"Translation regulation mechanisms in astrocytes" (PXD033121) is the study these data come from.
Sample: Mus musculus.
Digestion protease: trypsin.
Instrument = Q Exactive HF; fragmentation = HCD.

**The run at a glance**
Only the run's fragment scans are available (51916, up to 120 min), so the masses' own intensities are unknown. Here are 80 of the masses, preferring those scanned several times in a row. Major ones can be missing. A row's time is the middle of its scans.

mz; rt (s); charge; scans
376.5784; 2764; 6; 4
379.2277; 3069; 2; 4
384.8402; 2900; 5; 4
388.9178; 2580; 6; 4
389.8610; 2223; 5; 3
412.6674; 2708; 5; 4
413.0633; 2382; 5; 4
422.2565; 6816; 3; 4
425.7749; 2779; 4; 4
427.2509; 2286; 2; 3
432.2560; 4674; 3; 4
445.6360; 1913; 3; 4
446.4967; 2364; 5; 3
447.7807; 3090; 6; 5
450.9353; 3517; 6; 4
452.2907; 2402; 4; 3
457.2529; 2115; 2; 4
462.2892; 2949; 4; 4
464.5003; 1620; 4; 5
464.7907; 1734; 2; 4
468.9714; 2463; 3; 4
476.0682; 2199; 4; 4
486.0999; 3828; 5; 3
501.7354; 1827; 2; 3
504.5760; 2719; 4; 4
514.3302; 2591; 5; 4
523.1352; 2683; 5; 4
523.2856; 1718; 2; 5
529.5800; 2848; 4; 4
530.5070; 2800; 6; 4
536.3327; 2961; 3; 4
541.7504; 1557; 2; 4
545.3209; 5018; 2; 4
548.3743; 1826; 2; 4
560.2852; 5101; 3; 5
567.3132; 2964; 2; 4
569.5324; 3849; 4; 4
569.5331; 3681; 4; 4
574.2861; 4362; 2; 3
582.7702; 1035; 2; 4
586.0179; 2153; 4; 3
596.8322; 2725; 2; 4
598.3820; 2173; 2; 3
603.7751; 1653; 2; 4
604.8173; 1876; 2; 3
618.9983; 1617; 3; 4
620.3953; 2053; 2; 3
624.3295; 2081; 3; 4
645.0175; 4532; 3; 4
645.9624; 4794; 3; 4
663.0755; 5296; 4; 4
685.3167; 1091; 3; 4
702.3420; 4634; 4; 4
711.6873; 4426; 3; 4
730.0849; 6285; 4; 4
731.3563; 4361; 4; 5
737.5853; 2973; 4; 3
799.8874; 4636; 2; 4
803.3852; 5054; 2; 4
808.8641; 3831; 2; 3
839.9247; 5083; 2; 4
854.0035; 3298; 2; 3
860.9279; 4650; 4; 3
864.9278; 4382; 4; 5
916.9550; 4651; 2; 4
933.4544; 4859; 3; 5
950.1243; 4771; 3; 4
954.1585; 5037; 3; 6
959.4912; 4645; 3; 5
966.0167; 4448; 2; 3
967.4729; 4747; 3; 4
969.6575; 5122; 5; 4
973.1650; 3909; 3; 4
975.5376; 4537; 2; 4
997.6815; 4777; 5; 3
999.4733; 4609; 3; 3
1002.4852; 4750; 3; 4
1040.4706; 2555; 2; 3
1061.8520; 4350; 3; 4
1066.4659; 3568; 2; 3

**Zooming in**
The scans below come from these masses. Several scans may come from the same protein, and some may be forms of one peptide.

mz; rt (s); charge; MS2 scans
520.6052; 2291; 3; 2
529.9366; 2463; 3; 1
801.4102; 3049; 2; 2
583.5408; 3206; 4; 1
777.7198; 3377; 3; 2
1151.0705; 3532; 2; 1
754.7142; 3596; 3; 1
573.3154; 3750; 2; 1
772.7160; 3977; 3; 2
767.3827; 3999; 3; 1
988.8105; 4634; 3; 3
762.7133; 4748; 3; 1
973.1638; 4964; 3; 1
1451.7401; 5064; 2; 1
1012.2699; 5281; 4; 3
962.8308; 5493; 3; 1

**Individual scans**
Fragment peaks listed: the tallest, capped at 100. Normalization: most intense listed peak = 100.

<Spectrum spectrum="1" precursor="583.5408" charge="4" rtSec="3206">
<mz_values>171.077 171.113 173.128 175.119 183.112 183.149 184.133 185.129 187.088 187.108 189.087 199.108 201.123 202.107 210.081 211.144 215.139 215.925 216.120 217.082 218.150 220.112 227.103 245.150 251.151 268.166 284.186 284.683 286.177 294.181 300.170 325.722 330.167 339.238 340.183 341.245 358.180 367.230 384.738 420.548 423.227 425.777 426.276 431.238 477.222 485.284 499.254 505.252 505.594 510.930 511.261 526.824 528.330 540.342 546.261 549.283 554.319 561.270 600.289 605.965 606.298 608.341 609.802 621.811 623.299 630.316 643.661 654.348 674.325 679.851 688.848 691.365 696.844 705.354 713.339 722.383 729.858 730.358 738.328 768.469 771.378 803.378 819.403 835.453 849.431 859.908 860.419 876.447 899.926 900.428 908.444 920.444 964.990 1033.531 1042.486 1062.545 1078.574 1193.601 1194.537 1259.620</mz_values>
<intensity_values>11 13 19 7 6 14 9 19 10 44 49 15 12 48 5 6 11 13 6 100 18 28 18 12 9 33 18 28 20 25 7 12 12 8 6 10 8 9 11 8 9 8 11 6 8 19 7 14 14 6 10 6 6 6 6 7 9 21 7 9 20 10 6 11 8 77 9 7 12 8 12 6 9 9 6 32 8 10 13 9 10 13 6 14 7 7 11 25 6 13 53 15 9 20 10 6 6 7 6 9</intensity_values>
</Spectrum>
Marked peaks:
y2 294.18
y3 423.23
y5 608.34
y6 722.38
y9 1193.60
y11++ 729.86
y12++ 803.38
y14++ 908.44
y14+++ 605.97
y15++ 964.99
y15+++ 643.66
b2 187.11
y6-NH3 705.35
y12-CH4SO++ 771.38
y14-CH4SO++ 876.45
y14-NH3++ 899.93
b10-NH3++ 561.27
y11++ isotope 730.36
y14-NH3++ isotope 900.43
Possible identities:
1. SVSELPIM(+15.99)HQD(+57.02)WLNGKEFK (possible)
2. SVSELPIM(+15.99)H(+57.02)QDWLNGKEFK (unlikely)
Localization is not certain.
Protein: Ig gamma-1 chain C region secreted form (Ighg1, P01868), if the peptide is right

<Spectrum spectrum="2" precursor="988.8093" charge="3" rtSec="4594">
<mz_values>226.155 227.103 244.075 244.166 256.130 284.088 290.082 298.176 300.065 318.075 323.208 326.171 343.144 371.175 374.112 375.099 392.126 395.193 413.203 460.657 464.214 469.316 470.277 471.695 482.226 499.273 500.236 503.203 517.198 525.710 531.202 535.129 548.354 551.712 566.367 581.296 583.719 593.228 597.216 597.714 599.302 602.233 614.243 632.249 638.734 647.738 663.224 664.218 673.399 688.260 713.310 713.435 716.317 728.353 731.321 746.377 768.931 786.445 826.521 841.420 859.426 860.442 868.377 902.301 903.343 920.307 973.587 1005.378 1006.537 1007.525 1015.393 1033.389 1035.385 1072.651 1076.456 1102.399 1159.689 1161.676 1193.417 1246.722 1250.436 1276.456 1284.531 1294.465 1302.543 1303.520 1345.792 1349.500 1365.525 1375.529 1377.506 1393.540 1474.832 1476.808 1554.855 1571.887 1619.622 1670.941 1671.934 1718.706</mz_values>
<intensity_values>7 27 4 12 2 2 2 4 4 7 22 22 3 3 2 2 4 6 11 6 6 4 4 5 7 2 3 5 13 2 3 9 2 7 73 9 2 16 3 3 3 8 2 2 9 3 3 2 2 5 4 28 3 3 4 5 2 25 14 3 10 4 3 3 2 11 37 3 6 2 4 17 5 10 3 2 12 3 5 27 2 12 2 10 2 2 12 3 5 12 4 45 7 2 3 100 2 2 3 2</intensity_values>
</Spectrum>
Marked peaks:
y2 244.17
y4 469.32
y5 566.37
y6 713.44
y7 826.52
y8 973.59
y9 1072.65
y10 1159.69
y11 1246.72
y12 1345.79
y12++ 673.40
y13 1474.83
y14 1571.89
y14++ 786.45
y15 1670.94
b2 318.08
b3 375.10
b4 535.13
b5 663.22
b7 920.31
b7++ 460.66
b8 1033.39
b8++ 517.20
b9 1193.42
b9++ 597.22
b10 1294.47
b10++ 647.74
b11 1393.54
b13 1619.62
b14 1718.71
y2-H2O 226.16
y14-NH3 1554.86
b2-H2O 300.07
b7-H2O 902.30
b10-H2O 1276.46
b10-H2O++ 638.73
b11-H2O 1375.53
a2 290.08
int(PE) 227.10
int(TVP) 298.18
int(PPK) 323.21
int(VPE) 326.17
int(PC(+57.02)I) 371.18
int(PEVS) 413.20
int(FPPK) 470.28
int(KPC(+57.02)I) 499.27
int(PEVSS) 500.24
int(PC(+57.02)IC(+57.02)) 531.20
int(PEVSSV) 599.30
int(PC(+57.02)IC(+57.02)T) 632.25
int(PC(+57.02)IC(+57.02)TV) 731.32
b9++ isotope 597.71
y15 isotope 1671.93
Possible identities:
1. (+42.01)-DC(+57.02)GC(+57.02)KPC(+57.02)IC(+57.02)TVPEVSSVFIFPPKPK (probable)
Protein: Ig gamma-1 chain C region secreted form (Ighg1, P01868)

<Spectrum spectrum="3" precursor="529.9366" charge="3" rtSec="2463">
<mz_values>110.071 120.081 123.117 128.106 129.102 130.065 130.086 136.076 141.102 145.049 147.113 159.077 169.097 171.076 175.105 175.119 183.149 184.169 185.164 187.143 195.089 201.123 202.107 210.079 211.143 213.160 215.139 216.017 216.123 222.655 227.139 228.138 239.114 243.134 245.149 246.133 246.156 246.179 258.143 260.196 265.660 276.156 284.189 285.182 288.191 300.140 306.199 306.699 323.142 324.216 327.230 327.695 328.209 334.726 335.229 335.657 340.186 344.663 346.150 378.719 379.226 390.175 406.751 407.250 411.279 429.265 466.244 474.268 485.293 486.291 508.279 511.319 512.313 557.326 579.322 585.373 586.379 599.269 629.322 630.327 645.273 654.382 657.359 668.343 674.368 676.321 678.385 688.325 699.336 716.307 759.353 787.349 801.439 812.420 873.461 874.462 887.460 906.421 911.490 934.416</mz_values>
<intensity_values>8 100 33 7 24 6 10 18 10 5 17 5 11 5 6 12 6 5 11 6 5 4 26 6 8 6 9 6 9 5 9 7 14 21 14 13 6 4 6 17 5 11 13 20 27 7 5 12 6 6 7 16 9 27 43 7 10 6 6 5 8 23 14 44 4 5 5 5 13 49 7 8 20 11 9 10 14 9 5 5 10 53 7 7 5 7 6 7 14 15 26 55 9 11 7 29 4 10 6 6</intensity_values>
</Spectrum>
Marked peaks:
y1 147.11
y2 276.16
y4 486.29
y5 557.33
y6 654.38
y6++ 327.70
y7 801.44
b5 645.27
b5++ 323.14
b6 716.31
b7 787.35
b8 934.42
y1-H2O 129.10
y1-NH3 130.09
y2-H2O 258.14
a7 759.35
a8 906.42
int(PIE) 340.19
int(PAPIE) 508.28
imm(F) 120.08
Possible identities:
1. C(+57.02)RVNS(+27.99)AAFPAPIEK (possible)
2. (+27.99)-C(+57.02)RVNSAAFPAPIEK (unlikely)
Localization is not certain.
Protein: Ig gamma-1 chain C region secreted form (Ighg1, P01868), if the peptide is right

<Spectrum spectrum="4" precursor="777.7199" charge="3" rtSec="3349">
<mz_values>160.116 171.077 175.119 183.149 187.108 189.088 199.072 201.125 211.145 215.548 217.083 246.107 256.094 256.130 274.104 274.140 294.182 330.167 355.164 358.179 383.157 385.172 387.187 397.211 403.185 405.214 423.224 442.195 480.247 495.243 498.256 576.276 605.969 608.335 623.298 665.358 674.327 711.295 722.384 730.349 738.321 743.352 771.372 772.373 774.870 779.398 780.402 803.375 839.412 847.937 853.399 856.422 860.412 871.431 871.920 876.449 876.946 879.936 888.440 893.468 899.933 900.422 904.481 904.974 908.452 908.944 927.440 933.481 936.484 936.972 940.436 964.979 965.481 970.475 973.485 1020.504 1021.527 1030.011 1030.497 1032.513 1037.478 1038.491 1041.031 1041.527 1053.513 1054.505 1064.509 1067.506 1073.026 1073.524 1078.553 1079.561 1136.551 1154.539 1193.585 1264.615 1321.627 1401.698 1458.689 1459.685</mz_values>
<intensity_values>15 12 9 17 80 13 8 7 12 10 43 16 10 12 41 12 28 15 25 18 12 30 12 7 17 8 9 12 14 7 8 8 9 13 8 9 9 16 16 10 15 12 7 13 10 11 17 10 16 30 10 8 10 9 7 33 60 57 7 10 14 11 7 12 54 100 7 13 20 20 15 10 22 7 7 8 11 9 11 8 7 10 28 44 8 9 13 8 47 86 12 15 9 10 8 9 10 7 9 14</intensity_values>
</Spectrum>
Marked peaks:
y2 294.18
y3 423.22
y5 608.34
y6 722.38
y8 1021.53
y9 1193.59
y10 1321.63
y11 1458.69
y12++ 803.38
y14++ 908.45
y15++ 964.98
y17++ 1073.03
b2 187.11
b3 274.14
b4 403.19
y3-H2O 405.21
y14-CH4SO++ 876.45
y14-NH3++ 899.93
y16-H2O++ 1020.50
y17-CH4SO++ 1041.03
y17-NH3++ 1064.51
b3-H2O 256.13
b4-H2O 385.17
b5-H2O 498.26
b14-H2O++ 853.40
int(SEL) 330.17
int(PIM(+15.99)) 358.18
int(PIM(+15.99)HQ) 623.30
y14-CH4SO++ isotope 876.95
y15++ isotope 965.48
y17-CH4SO++ isotope 1041.53
y17++ isotope 1073.52
y11 isotope 1459.69
Possible identities:
1. SVSELPIM(+15.99)HQD(+57.02)WLNGKEFK (unlikely)
2. SVSELPIM(+15.99)HQDWLNGK(+57.02)EFK (unlikely)
3. SVSELPIM(+15.99)H(+57.02)QDWLNGKEFK (unlikely)
4. SVSELPIM(+15.99)HQDWLNGKE(+57.02)FK (unlikely)
Localization is not certain.
Protein: Ig gamma-1 chain C region secreted form (Ighg1, P01868), if the peptide is right

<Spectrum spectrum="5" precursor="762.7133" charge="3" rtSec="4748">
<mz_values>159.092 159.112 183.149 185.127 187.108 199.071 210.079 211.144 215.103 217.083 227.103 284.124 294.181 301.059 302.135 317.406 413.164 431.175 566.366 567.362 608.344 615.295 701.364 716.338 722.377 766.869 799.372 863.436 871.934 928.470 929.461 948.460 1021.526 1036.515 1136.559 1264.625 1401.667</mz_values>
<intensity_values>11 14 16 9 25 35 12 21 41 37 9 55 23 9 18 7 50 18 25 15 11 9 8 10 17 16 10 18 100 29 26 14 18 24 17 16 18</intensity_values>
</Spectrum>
Marked peaks:
y2 294.18
y5 608.34
y6 722.38
y9 1136.56
y10 1264.63
y11 1401.67
y12++ 766.87
y14++ 871.93
y15++ 928.47
y17++ 1036.52
b2 215.10
b3 302.14
b4 431.18
y14-NH3++ 863.44
b3-H2O 284.12
b4-H2O 413.16
a2 187.11
int(LP-CO) 183.15
int(SE-H2O) 199.07
int(LP) 211.14
int(SE) 217.08
imm(W) 159.09
Possible identities:
1. (+27.99)-SVSELPIMHQDWLNGKEFK (likely)
2. S(+27.99)VSELPIMHQDWLNGKEFK (unlikely)
Localization is not certain.
Protein: Ig gamma-1 chain C region secreted form (Ighg1, P01868)

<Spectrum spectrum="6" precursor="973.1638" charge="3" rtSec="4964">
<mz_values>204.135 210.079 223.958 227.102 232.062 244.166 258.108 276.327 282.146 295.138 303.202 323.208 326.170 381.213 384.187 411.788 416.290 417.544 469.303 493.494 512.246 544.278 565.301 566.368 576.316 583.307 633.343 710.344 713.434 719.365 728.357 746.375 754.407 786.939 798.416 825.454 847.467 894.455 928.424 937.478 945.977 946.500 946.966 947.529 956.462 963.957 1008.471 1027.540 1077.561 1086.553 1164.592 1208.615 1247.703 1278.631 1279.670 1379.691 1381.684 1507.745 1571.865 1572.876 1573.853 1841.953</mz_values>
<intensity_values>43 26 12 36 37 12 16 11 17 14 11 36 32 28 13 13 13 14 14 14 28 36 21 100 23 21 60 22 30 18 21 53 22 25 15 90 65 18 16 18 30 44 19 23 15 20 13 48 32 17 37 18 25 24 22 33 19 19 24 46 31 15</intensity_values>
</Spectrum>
Marked peaks: -
Possible identities: no reliable match

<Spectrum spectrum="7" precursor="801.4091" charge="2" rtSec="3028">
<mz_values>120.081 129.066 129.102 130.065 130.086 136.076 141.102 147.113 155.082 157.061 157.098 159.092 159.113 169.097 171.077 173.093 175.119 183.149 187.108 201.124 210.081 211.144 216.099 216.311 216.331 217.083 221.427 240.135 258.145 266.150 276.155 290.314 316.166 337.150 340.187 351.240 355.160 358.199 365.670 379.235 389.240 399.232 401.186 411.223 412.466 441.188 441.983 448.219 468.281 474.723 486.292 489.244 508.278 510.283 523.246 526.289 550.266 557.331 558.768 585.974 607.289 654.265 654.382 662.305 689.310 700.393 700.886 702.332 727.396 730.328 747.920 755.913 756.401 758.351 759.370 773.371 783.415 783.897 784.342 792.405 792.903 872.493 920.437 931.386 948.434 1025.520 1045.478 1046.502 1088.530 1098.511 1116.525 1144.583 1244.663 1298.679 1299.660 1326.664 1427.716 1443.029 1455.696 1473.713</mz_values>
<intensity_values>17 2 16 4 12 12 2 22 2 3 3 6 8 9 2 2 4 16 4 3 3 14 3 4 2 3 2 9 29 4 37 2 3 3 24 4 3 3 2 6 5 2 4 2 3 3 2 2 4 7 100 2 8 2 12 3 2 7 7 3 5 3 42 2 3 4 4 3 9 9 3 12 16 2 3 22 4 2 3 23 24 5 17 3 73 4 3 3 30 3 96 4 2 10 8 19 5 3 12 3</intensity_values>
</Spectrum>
Marked peaks:
y1 147.11
y2 276.16
y3 389.24
y4 486.29
y5 557.33
y6 654.38
y8 872.49
y11 1144.58
y13++ 700.39
b6 730.33
b7++ 401.19
b8 948.43
b8++ 474.72
b9 1045.48
b9++ 523.25
b10 1116.53
b10++ 558.77
b11++ 607.29
b12 1326.66
b13 1455.70
y1-H2O 129.10
y1-NH3 130.09
y2-H2O 258.15
y4-H2O 468.28
b3-NH3 441.19
b7-NH3 784.34
b10-H2O 1098.51
a6 702.33
a8 920.44
a10 1088.53
a13 1427.72
precursor-H2O++ 792.41
precursor-NH3++ 792.90
int(PA-CO) 141.10
int(PA) 169.10
int(PI-CO) 183.15
int(PI) 211.14
int(PAP) 266.15
int(AFP) 316.17
int(PIE) 340.19
int(PAPI) 379.24
int(APIE) 411.22
int(PAPIE) 508.28
imm(F) 120.08
Possible identities:
1. (+42.01)-C(+57.02)RVNSAAFPAPIEK (likely)
Protein: Ig gamma-1 chain C region secreted form (Ighg1, P01868), if the peptide is right

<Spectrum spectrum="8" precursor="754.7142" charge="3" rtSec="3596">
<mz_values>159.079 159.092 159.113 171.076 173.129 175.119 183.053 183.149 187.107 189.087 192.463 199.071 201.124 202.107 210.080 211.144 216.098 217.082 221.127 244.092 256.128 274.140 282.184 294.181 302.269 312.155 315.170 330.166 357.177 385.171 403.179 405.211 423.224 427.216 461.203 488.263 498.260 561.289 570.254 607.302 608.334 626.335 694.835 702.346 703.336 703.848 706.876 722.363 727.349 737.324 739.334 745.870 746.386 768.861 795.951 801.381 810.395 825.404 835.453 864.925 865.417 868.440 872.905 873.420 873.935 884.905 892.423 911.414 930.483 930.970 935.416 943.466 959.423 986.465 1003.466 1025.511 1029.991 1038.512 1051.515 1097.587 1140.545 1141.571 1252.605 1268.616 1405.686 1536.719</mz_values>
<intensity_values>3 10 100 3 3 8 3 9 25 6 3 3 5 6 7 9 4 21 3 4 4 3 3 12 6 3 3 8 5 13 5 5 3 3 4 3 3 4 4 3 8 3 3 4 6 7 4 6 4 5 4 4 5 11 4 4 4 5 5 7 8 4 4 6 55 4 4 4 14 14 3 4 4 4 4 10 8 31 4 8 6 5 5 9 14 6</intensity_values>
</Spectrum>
Marked peaks:
y2 294.18
y3 423.22
y5 608.33
y7 835.45
y10 1268.62
y11 1405.69
y11++ 703.34
y12 1536.72
y12++ 768.86
y13++ 825.40
y14++ 873.94
y15++ 930.48
y17++ 1038.51
b2 187.11
b3 274.14
b4 403.18
y3-H2O 405.21
y11-NH3++ 694.84
y14-H2O++ 864.93
y14-NH3++ 865.42
y17-NH3++ 1029.99
b3-H2O 256.13
b4-H2O 385.17
b5-H2O 498.26
a2 159.11
int(LP-CO) 183.15
int(SE-CO) 189.09
int(SE-H2O) 199.07
int(LP) 211.14
int(QD-CO) 216.10
int(SE) 217.08
int(QD) 244.09
int(SEL-H2O) 312.16
int(SEL) 330.17
int(SELP) 427.22
int(PIMHQ) 607.30
imm(W) 159.09
Possible identities:
1. SVSELPIMHQDW(+3.99)LNGKEFK (probable)
Protein: Ig gamma-1 chain C region secreted form (Ighg1, P01868)

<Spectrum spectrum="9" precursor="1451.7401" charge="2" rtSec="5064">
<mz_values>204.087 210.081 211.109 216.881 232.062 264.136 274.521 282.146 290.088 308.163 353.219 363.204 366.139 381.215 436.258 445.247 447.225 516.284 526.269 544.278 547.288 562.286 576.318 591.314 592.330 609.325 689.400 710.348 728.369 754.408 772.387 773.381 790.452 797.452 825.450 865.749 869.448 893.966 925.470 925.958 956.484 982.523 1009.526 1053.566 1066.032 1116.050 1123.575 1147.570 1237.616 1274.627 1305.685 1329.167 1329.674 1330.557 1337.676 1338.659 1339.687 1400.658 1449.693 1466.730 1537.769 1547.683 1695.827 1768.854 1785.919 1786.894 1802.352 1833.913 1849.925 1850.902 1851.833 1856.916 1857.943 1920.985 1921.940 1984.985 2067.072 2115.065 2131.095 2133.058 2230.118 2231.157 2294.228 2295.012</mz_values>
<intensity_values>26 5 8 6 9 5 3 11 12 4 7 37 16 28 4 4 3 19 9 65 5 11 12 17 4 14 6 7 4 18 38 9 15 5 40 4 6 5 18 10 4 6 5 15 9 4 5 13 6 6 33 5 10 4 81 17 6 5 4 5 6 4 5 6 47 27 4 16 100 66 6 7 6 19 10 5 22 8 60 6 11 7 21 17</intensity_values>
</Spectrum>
Marked peaks:
y5 576.32
y6 689.40
y7 790.45
y10 1123.58
y11 1237.62
y12 1338.66
y13 1466.73
y14 1537.77
y16 1695.83
y18 1849.93
y18++ 925.47
y19 1920.99
y21 2131.10
y21++ 1066.03
y22++ 1147.57
y26++ 1337.68
b6 609.33
b7 772.39
b8 869.45
b9 982.52
b10 1053.57
y13-NH3 1449.69
y18-CH4SO 1785.92
y26-CH4SO++ 1305.69
y26-NH3++ 1329.17
b2-H2O 211.11
b3-H2O 308.16
b6-H2O 591.31
int(PPS-H2O) 264.14
int(PPS) 282.15
int(PPSV) 381.22
int(PLAPG) 436.26
int(YPLA) 445.25
int(PSVY) 447.23
int(PPSVY) 544.28
y26-NH3++ isotope 1329.67
Possible identities:
1. (+26.02)-TTPPSVYPLAPGSAAQTNSM(+15.99)VTLGC(+57.02)LVK (probable)
Protein: Ig gamma-1 chain C region secreted form (Ighg1, P01868)

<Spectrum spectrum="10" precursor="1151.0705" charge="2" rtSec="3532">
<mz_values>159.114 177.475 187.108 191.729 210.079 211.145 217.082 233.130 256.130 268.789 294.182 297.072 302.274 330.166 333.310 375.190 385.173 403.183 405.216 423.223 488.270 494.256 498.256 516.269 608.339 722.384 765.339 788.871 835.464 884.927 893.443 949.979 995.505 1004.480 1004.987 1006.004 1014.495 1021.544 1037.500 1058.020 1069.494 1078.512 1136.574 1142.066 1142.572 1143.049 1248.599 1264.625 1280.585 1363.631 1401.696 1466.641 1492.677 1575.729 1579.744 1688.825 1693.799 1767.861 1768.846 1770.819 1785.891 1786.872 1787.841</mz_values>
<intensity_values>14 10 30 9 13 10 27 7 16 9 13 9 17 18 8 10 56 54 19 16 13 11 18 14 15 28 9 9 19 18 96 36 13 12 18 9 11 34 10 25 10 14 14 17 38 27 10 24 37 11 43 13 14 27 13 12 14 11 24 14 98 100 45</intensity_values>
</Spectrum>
Marked peaks: -
Possible identities: no reliable match

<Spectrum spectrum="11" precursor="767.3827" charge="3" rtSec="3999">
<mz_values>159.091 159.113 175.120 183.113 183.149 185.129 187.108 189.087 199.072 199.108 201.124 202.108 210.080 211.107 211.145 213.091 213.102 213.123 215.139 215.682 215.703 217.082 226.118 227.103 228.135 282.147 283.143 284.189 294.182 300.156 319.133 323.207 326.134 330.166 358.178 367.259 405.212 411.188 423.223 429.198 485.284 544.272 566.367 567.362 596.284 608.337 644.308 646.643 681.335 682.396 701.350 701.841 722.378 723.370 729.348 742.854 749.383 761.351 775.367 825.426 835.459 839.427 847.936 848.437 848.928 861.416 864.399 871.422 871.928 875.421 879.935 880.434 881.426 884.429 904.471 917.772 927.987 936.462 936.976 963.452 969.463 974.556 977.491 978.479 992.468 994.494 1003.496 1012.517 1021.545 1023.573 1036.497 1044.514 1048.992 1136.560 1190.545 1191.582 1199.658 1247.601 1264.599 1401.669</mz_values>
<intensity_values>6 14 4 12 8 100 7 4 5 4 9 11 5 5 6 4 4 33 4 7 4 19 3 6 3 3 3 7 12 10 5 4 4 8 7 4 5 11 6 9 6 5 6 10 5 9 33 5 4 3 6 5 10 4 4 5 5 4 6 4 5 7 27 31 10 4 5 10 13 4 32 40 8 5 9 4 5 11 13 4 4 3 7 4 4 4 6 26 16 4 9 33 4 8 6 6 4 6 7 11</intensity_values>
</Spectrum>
Relative to scan 8, this peptide measures about 38.01 Da heavier. The peaks in common include scan 8's y2, y3, y5 and y7.
Marked peaks:
y2 294.18
y3 423.22
y5 608.34
y6 722.38
y7 835.46
y8 1021.55
y9 1136.56
y11 1401.67
y11++ 701.35
y14++ 879.94
y15++ 936.46
y17++ 1044.51
b2 213.12
b3 300.16
b4 429.20
b9 1036.50
b15++ 875.42
y3-H2O 405.21
y10-NH3 1247.60
y14-CH4SO++ 847.94
y14-NH3++ 871.42
y15-CH4SO++ 904.47
y16-NH3++ 992.47
y17-CH4SO++ 1012.52
b3-H2O 282.15
b4-H2O 411.19
a2 185.13
int(SEL) 330.17
int(PIM(+15.99)) 358.18
imm(W) 159.09
y14-CH4SO++ isotope 848.44
y14-NH3++ isotope 871.93
y14++ isotope 880.43
Possible identities:
1. (+26.02)-SVSELPIM(+15.99)HQDWLNGKEFK (likely)
Protein: Ig gamma-1 chain C region secreted form (Ighg1, P01868), if the peptide is right

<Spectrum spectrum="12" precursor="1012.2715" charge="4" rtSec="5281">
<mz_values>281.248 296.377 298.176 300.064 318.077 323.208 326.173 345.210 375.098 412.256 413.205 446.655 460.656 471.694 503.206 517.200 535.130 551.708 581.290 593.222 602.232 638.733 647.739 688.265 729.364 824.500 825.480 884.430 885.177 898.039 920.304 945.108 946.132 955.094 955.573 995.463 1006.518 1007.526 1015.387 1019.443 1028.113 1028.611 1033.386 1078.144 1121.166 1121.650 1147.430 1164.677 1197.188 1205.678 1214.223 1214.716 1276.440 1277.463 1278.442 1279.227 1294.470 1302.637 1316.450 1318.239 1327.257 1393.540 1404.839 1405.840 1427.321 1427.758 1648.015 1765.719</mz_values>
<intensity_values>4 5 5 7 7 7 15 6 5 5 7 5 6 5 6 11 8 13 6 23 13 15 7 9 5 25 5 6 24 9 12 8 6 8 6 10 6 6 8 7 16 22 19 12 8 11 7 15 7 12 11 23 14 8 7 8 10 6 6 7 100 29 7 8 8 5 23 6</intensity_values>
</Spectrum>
Marked peaks:
y3 345.21
y15 1648.02
y15++ 824.50
y16++ 898.04
y18++ 1028.11
y20++ 1121.17
y21++ 1164.68
y22++ 1214.22
y24++ 1327.26
y24+++ 885.18
y26++ 1427.32
b2 318.08
b3 375.10
b4 535.13
b7 920.30
b7++ 460.66
b8 1033.39
b8++ 517.20
b10 1294.47
b10++ 647.74
b11 1393.54
y24-H2O++ 1318.24
b2-H2O 300.06
b8-H2O 1015.39
b10-H2O 1276.44
b10-NH3 1277.46
b10-H2O++ 638.73
b11-H2O++ 688.27
int(TVP) 298.18
int(PPK) 323.21
int(VPE) 326.17
int(PEVS) 413.21
y18++ isotope 1028.61
y22++ isotope 1214.72
Possible identities:
1. (+42.01)-DC(+57.02)GC(+57.02)KPC(+57.02)IC(+57.02)TVPEVSSVFIFPPKPKDVLTITLTPK (unlikely)
Protein: Ig gamma-1 chain C region secreted form (Ighg1, P01868), if the peptide is right

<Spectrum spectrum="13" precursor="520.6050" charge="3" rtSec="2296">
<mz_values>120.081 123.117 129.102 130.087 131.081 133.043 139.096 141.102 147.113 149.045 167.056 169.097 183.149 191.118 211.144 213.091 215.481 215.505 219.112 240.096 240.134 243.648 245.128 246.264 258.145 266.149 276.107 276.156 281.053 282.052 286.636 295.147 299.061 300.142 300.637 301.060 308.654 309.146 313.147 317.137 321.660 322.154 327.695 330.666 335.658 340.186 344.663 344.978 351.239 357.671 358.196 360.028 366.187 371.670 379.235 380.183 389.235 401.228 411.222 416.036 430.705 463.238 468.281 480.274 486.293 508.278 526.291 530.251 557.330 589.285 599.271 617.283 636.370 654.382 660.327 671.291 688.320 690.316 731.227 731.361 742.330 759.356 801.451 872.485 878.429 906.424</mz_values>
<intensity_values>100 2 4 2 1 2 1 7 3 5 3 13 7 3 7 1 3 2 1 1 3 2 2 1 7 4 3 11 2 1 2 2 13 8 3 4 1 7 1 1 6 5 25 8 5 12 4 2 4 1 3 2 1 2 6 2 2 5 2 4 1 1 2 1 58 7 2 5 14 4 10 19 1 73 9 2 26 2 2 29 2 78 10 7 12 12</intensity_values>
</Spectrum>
Marked peaks:
y1 147.11
y2 276.16
y3 389.24
y4 486.29
y4++ 243.65
y5 557.33
y6 654.38
y6++ 327.70
y7 801.45
y7++ 401.23
y8 872.49
b2 317.14
b4 530.25
b5 617.28
b5++ 309.15
b6 688.32
b6++ 344.66
b7 759.36
b7++ 380.18
b8 906.42
y1-H2O 129.10
y1-NH3 130.09
y2-H2O 258.15
y4-H2O 468.28
y6-H2O 636.37
b5-H2O 599.27
b5-H2O++ 300.14
b6-NH3 671.29
b6-H2O++ 335.66
b7-NH3 742.33
b7-NH3++ 371.67
a1 133.04
a5 589.29
a6 660.33
a7 731.36
a8 878.43
int(PA-CO) 141.10
int(PA) 169.10
int(PI-CO) 183.15
int(AF-CO) 191.12
int(PI) 211.14
int(AF) 219.11
int(FP) 245.13
int(PAP) 266.15
int(PIE) 340.19
int(PAPI) 379.24
int(APIE) 411.22
int(PAPIE) 508.28
imm(F) 120.08
Possible identities:
1. C(+57.02)RVNSAAFPAPIEK (confident)
Protein: Ig gamma-1 chain C region secreted form (Ighg1, P01868)

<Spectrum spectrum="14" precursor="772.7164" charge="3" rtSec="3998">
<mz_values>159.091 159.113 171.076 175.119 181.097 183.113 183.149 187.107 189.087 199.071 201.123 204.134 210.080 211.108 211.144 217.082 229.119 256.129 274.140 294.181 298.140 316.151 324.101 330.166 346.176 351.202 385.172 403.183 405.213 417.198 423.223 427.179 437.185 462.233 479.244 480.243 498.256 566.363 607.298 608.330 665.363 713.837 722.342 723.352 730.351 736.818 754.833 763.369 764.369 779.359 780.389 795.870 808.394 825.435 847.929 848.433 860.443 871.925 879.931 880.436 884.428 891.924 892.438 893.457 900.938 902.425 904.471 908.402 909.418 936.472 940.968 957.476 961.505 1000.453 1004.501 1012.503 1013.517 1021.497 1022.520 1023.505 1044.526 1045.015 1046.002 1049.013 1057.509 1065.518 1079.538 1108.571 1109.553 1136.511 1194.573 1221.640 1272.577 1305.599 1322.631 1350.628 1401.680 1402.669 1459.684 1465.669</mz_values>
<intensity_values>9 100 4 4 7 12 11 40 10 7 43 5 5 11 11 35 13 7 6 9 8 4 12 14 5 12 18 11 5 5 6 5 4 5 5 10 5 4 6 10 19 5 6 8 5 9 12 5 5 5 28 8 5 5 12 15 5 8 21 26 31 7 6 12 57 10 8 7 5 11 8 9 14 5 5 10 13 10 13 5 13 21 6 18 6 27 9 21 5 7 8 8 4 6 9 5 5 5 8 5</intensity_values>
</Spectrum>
Relative to scan 8, the neutral mass is about 54.01 Da heavier. The peaks in common include scan 8's b2, b3, b4, y2 and y3. Shifted by that mass, divided by the ion's charge: scan 8's y10 to 1322.63, y11 to 1459.68, y11++ to 730.35, y12++ to 795.87, y14++ to 900.94.
Marked peaks:
y2 294.18
y3 423.22
y6 780.39
y7 893.46
y8 1079.54
y9 1194.57
y10 1322.63
y11 1459.68
y11++ 730.35
y12++ 795.87
y14++ 900.94
y15++ 957.48
y17++ 1065.52
b2 187.11
b3 274.14
b4 403.18
y3-H2O 405.21
y6-NH3 763.37
y10-NH3 1305.60
y14-H2O++ 891.92
y14-NH3++ 892.44
b3-H2O 256.13
b4-H2O 385.17
b5-H2O 498.26
a2 159.11
int(VSE-H2O) 298.14
int(VSE) 316.15
int(SEL) 330.17
int(PIMH) 479.24
int(PIMHQ) 607.30
imm(W) 159.09
Possible identities:
1. SVSELPIMHQDWLNGK(+58.01)EFK (likely)
Protein: Ig gamma-1 chain C region secreted form (Ighg1, P01868), if the peptide is right

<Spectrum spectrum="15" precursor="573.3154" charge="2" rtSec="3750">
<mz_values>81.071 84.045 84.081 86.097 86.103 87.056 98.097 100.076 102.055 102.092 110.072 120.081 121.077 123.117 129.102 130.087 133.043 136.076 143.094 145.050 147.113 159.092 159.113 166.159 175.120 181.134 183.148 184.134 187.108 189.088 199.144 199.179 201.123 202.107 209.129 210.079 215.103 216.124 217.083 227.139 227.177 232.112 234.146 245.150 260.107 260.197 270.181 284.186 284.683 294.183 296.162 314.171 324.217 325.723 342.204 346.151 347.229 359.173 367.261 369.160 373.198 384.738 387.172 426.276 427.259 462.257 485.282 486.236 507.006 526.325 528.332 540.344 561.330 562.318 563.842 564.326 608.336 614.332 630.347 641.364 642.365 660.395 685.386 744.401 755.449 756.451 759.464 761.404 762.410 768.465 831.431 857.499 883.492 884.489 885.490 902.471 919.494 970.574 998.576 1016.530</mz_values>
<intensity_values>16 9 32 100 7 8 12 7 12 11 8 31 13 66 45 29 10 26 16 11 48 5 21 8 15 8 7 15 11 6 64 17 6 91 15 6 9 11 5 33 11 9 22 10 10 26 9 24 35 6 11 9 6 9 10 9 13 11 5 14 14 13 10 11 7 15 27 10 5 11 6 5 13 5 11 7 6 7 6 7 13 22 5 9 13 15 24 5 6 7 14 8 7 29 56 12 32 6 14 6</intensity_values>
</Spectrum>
Marked peaks:
y1 147.11
y2 234.15
y3 347.23
y4 462.26
y5 561.33
y6 660.40
y7 759.46
y8 919.49
b2 227.14
b3 387.17
b4 486.24
y1-H2O 129.10
y1-NH3 130.09
y8-NH3 902.47
b2-H2O 209.13
b3-H2O 369.16
a1 98.10
a2 199.14
a3 359.17
int(VVD) 314.17
int(VVDI) 427.26
imm(K-NH3) 84.08
imm(L/I) 86.10
imm(C(cam)) 133.04
Possible identities:
1. (+26.02)-VTC(+57.02)VVVDISK (probable)
Protein: Ig gamma-1 chain C region secreted form (Ighg1, P01868)

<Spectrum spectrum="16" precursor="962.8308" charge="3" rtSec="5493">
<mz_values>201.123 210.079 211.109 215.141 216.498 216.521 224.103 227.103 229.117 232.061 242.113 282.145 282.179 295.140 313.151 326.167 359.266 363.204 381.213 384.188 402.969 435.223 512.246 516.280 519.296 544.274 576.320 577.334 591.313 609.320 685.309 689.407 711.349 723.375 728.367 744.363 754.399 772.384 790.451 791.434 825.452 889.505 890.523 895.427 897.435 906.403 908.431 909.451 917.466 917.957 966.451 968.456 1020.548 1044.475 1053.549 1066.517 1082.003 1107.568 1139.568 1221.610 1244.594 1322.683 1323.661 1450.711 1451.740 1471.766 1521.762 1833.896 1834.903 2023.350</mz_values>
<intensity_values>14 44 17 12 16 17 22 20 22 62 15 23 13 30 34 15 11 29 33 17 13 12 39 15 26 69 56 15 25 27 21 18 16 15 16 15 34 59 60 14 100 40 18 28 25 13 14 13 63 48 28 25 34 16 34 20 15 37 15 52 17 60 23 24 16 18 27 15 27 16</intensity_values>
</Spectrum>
Compared with scan 9, this peptide measures about 16.00 Da lighter. The peaks in common include that scan's b6, b7, b10, y5, y6 and y7. Shifted by that mass: scan 9's y10 to 1107.57, y11 to 1221.61, y12 to 1322.68, y13 to 1450.71, y14 to 1521.76.
Marked peaks:
y3 359.27
y4 519.30
y5 576.32
y6 689.41
y7 790.45
y8 889.51
y9 1020.55
y10 1107.57
y11 1221.61
y12 1322.68
y13 1450.71
y14 1521.76
y18 1833.90
y18++ 917.47
y22++ 1139.57
b2 229.12
b3 326.17
b6 609.32
b7 772.38
b10 1053.55
b2-H2O 211.11
b6-H2O 591.31
a2 201.12
int(PGS-H2O) 224.10
int(PGS) 242.11
int(PPS) 282.15
int(PLA) 282.18
int(PGSAAQ) 512.25
int(PPSVY) 544.27
y18 isotope 1834.90
Possible identities:
1. (+26.02)-TTPPSVYPLAPGSAAQTNSMVTLGC(+57.02)LVK (likely)
Protein: Ig gamma-1 chain C region secreted form (Ighg1, P01868), if the peptide is right

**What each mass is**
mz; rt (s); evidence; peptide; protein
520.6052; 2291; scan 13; C(+57.02)RVNSAAFPAPIEK; Ighg1
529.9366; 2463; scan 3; C(+57.02)RVNS(+27.99)AAFPAPIEK (only a guess); Ighg1, if the peptide is right
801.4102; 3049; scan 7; (+42.01)-C(+57.02)RVNSAAFPAPIEK (uncertain); Ighg1, if the peptide is right
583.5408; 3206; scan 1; SVSELPIM(+15.99)HQD(+57.02)WLNGKEFK (uncertain); Ighg1, if the peptide is right
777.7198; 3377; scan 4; SVSELPIM(+15.99)HQD(+57.02)WLNGKEFK (only a guess); Ighg1, if the peptide is right
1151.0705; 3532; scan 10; unlabelled; -
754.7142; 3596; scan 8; SVSELPIMHQDW(+3.99)LNGKEFK; Ighg1
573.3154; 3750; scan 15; (+26.02)-VTC(+57.02)VVVDISK; Ighg1
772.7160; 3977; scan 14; SVSELPIMHQDWLNGK(+58.01)EFK (uncertain); Ighg1, if the peptide is right
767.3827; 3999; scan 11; (+26.02)-SVSELPIM(+15.99)HQDWLNGKEFK (uncertain); Ighg1, if the peptide is right
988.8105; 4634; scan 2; (+42.01)-DC(+57.02)GC(+57.02)KPC(+57.02)IC(+57.02)TVPEVSSVFIFPPKPK; Ighg1
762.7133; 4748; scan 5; (+27.99)-SVSELPIMHQDWLNGKEFK (site uncertain); Ighg1
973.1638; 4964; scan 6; unlabelled; -
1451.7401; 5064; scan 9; (+26.02)-TTPPSVYPLAPGSAAQTNSM(+15.99)VTLGC(+57.02)LVK; Ighg1
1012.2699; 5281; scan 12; (+42.01)-DC(+57.02)GC(+57.02)KPC(+57.02)IC(+57.02)TVPEVSSVFIFPPKPKDVLTITLTPK (only a guess); Ighg1, if the peptide is right
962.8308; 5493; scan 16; (+26.02)-TTPPSVYPLAPGSAAQTNSMVTLGC(+57.02)LVK (uncertain); Ighg1, if the peptide is right

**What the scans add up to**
- Scans 2, 5, 8, 9, 13 and 15: 5 peptides of Ig gamma-1 chain C region secreted form (Ighg1, P01868). These scans cover residues 3-30, 101-125, 136-145 and 179-211 of its 324 residues. Scans 1, 3, 4, 7, 11, 12, 14 and 16 may belong here too.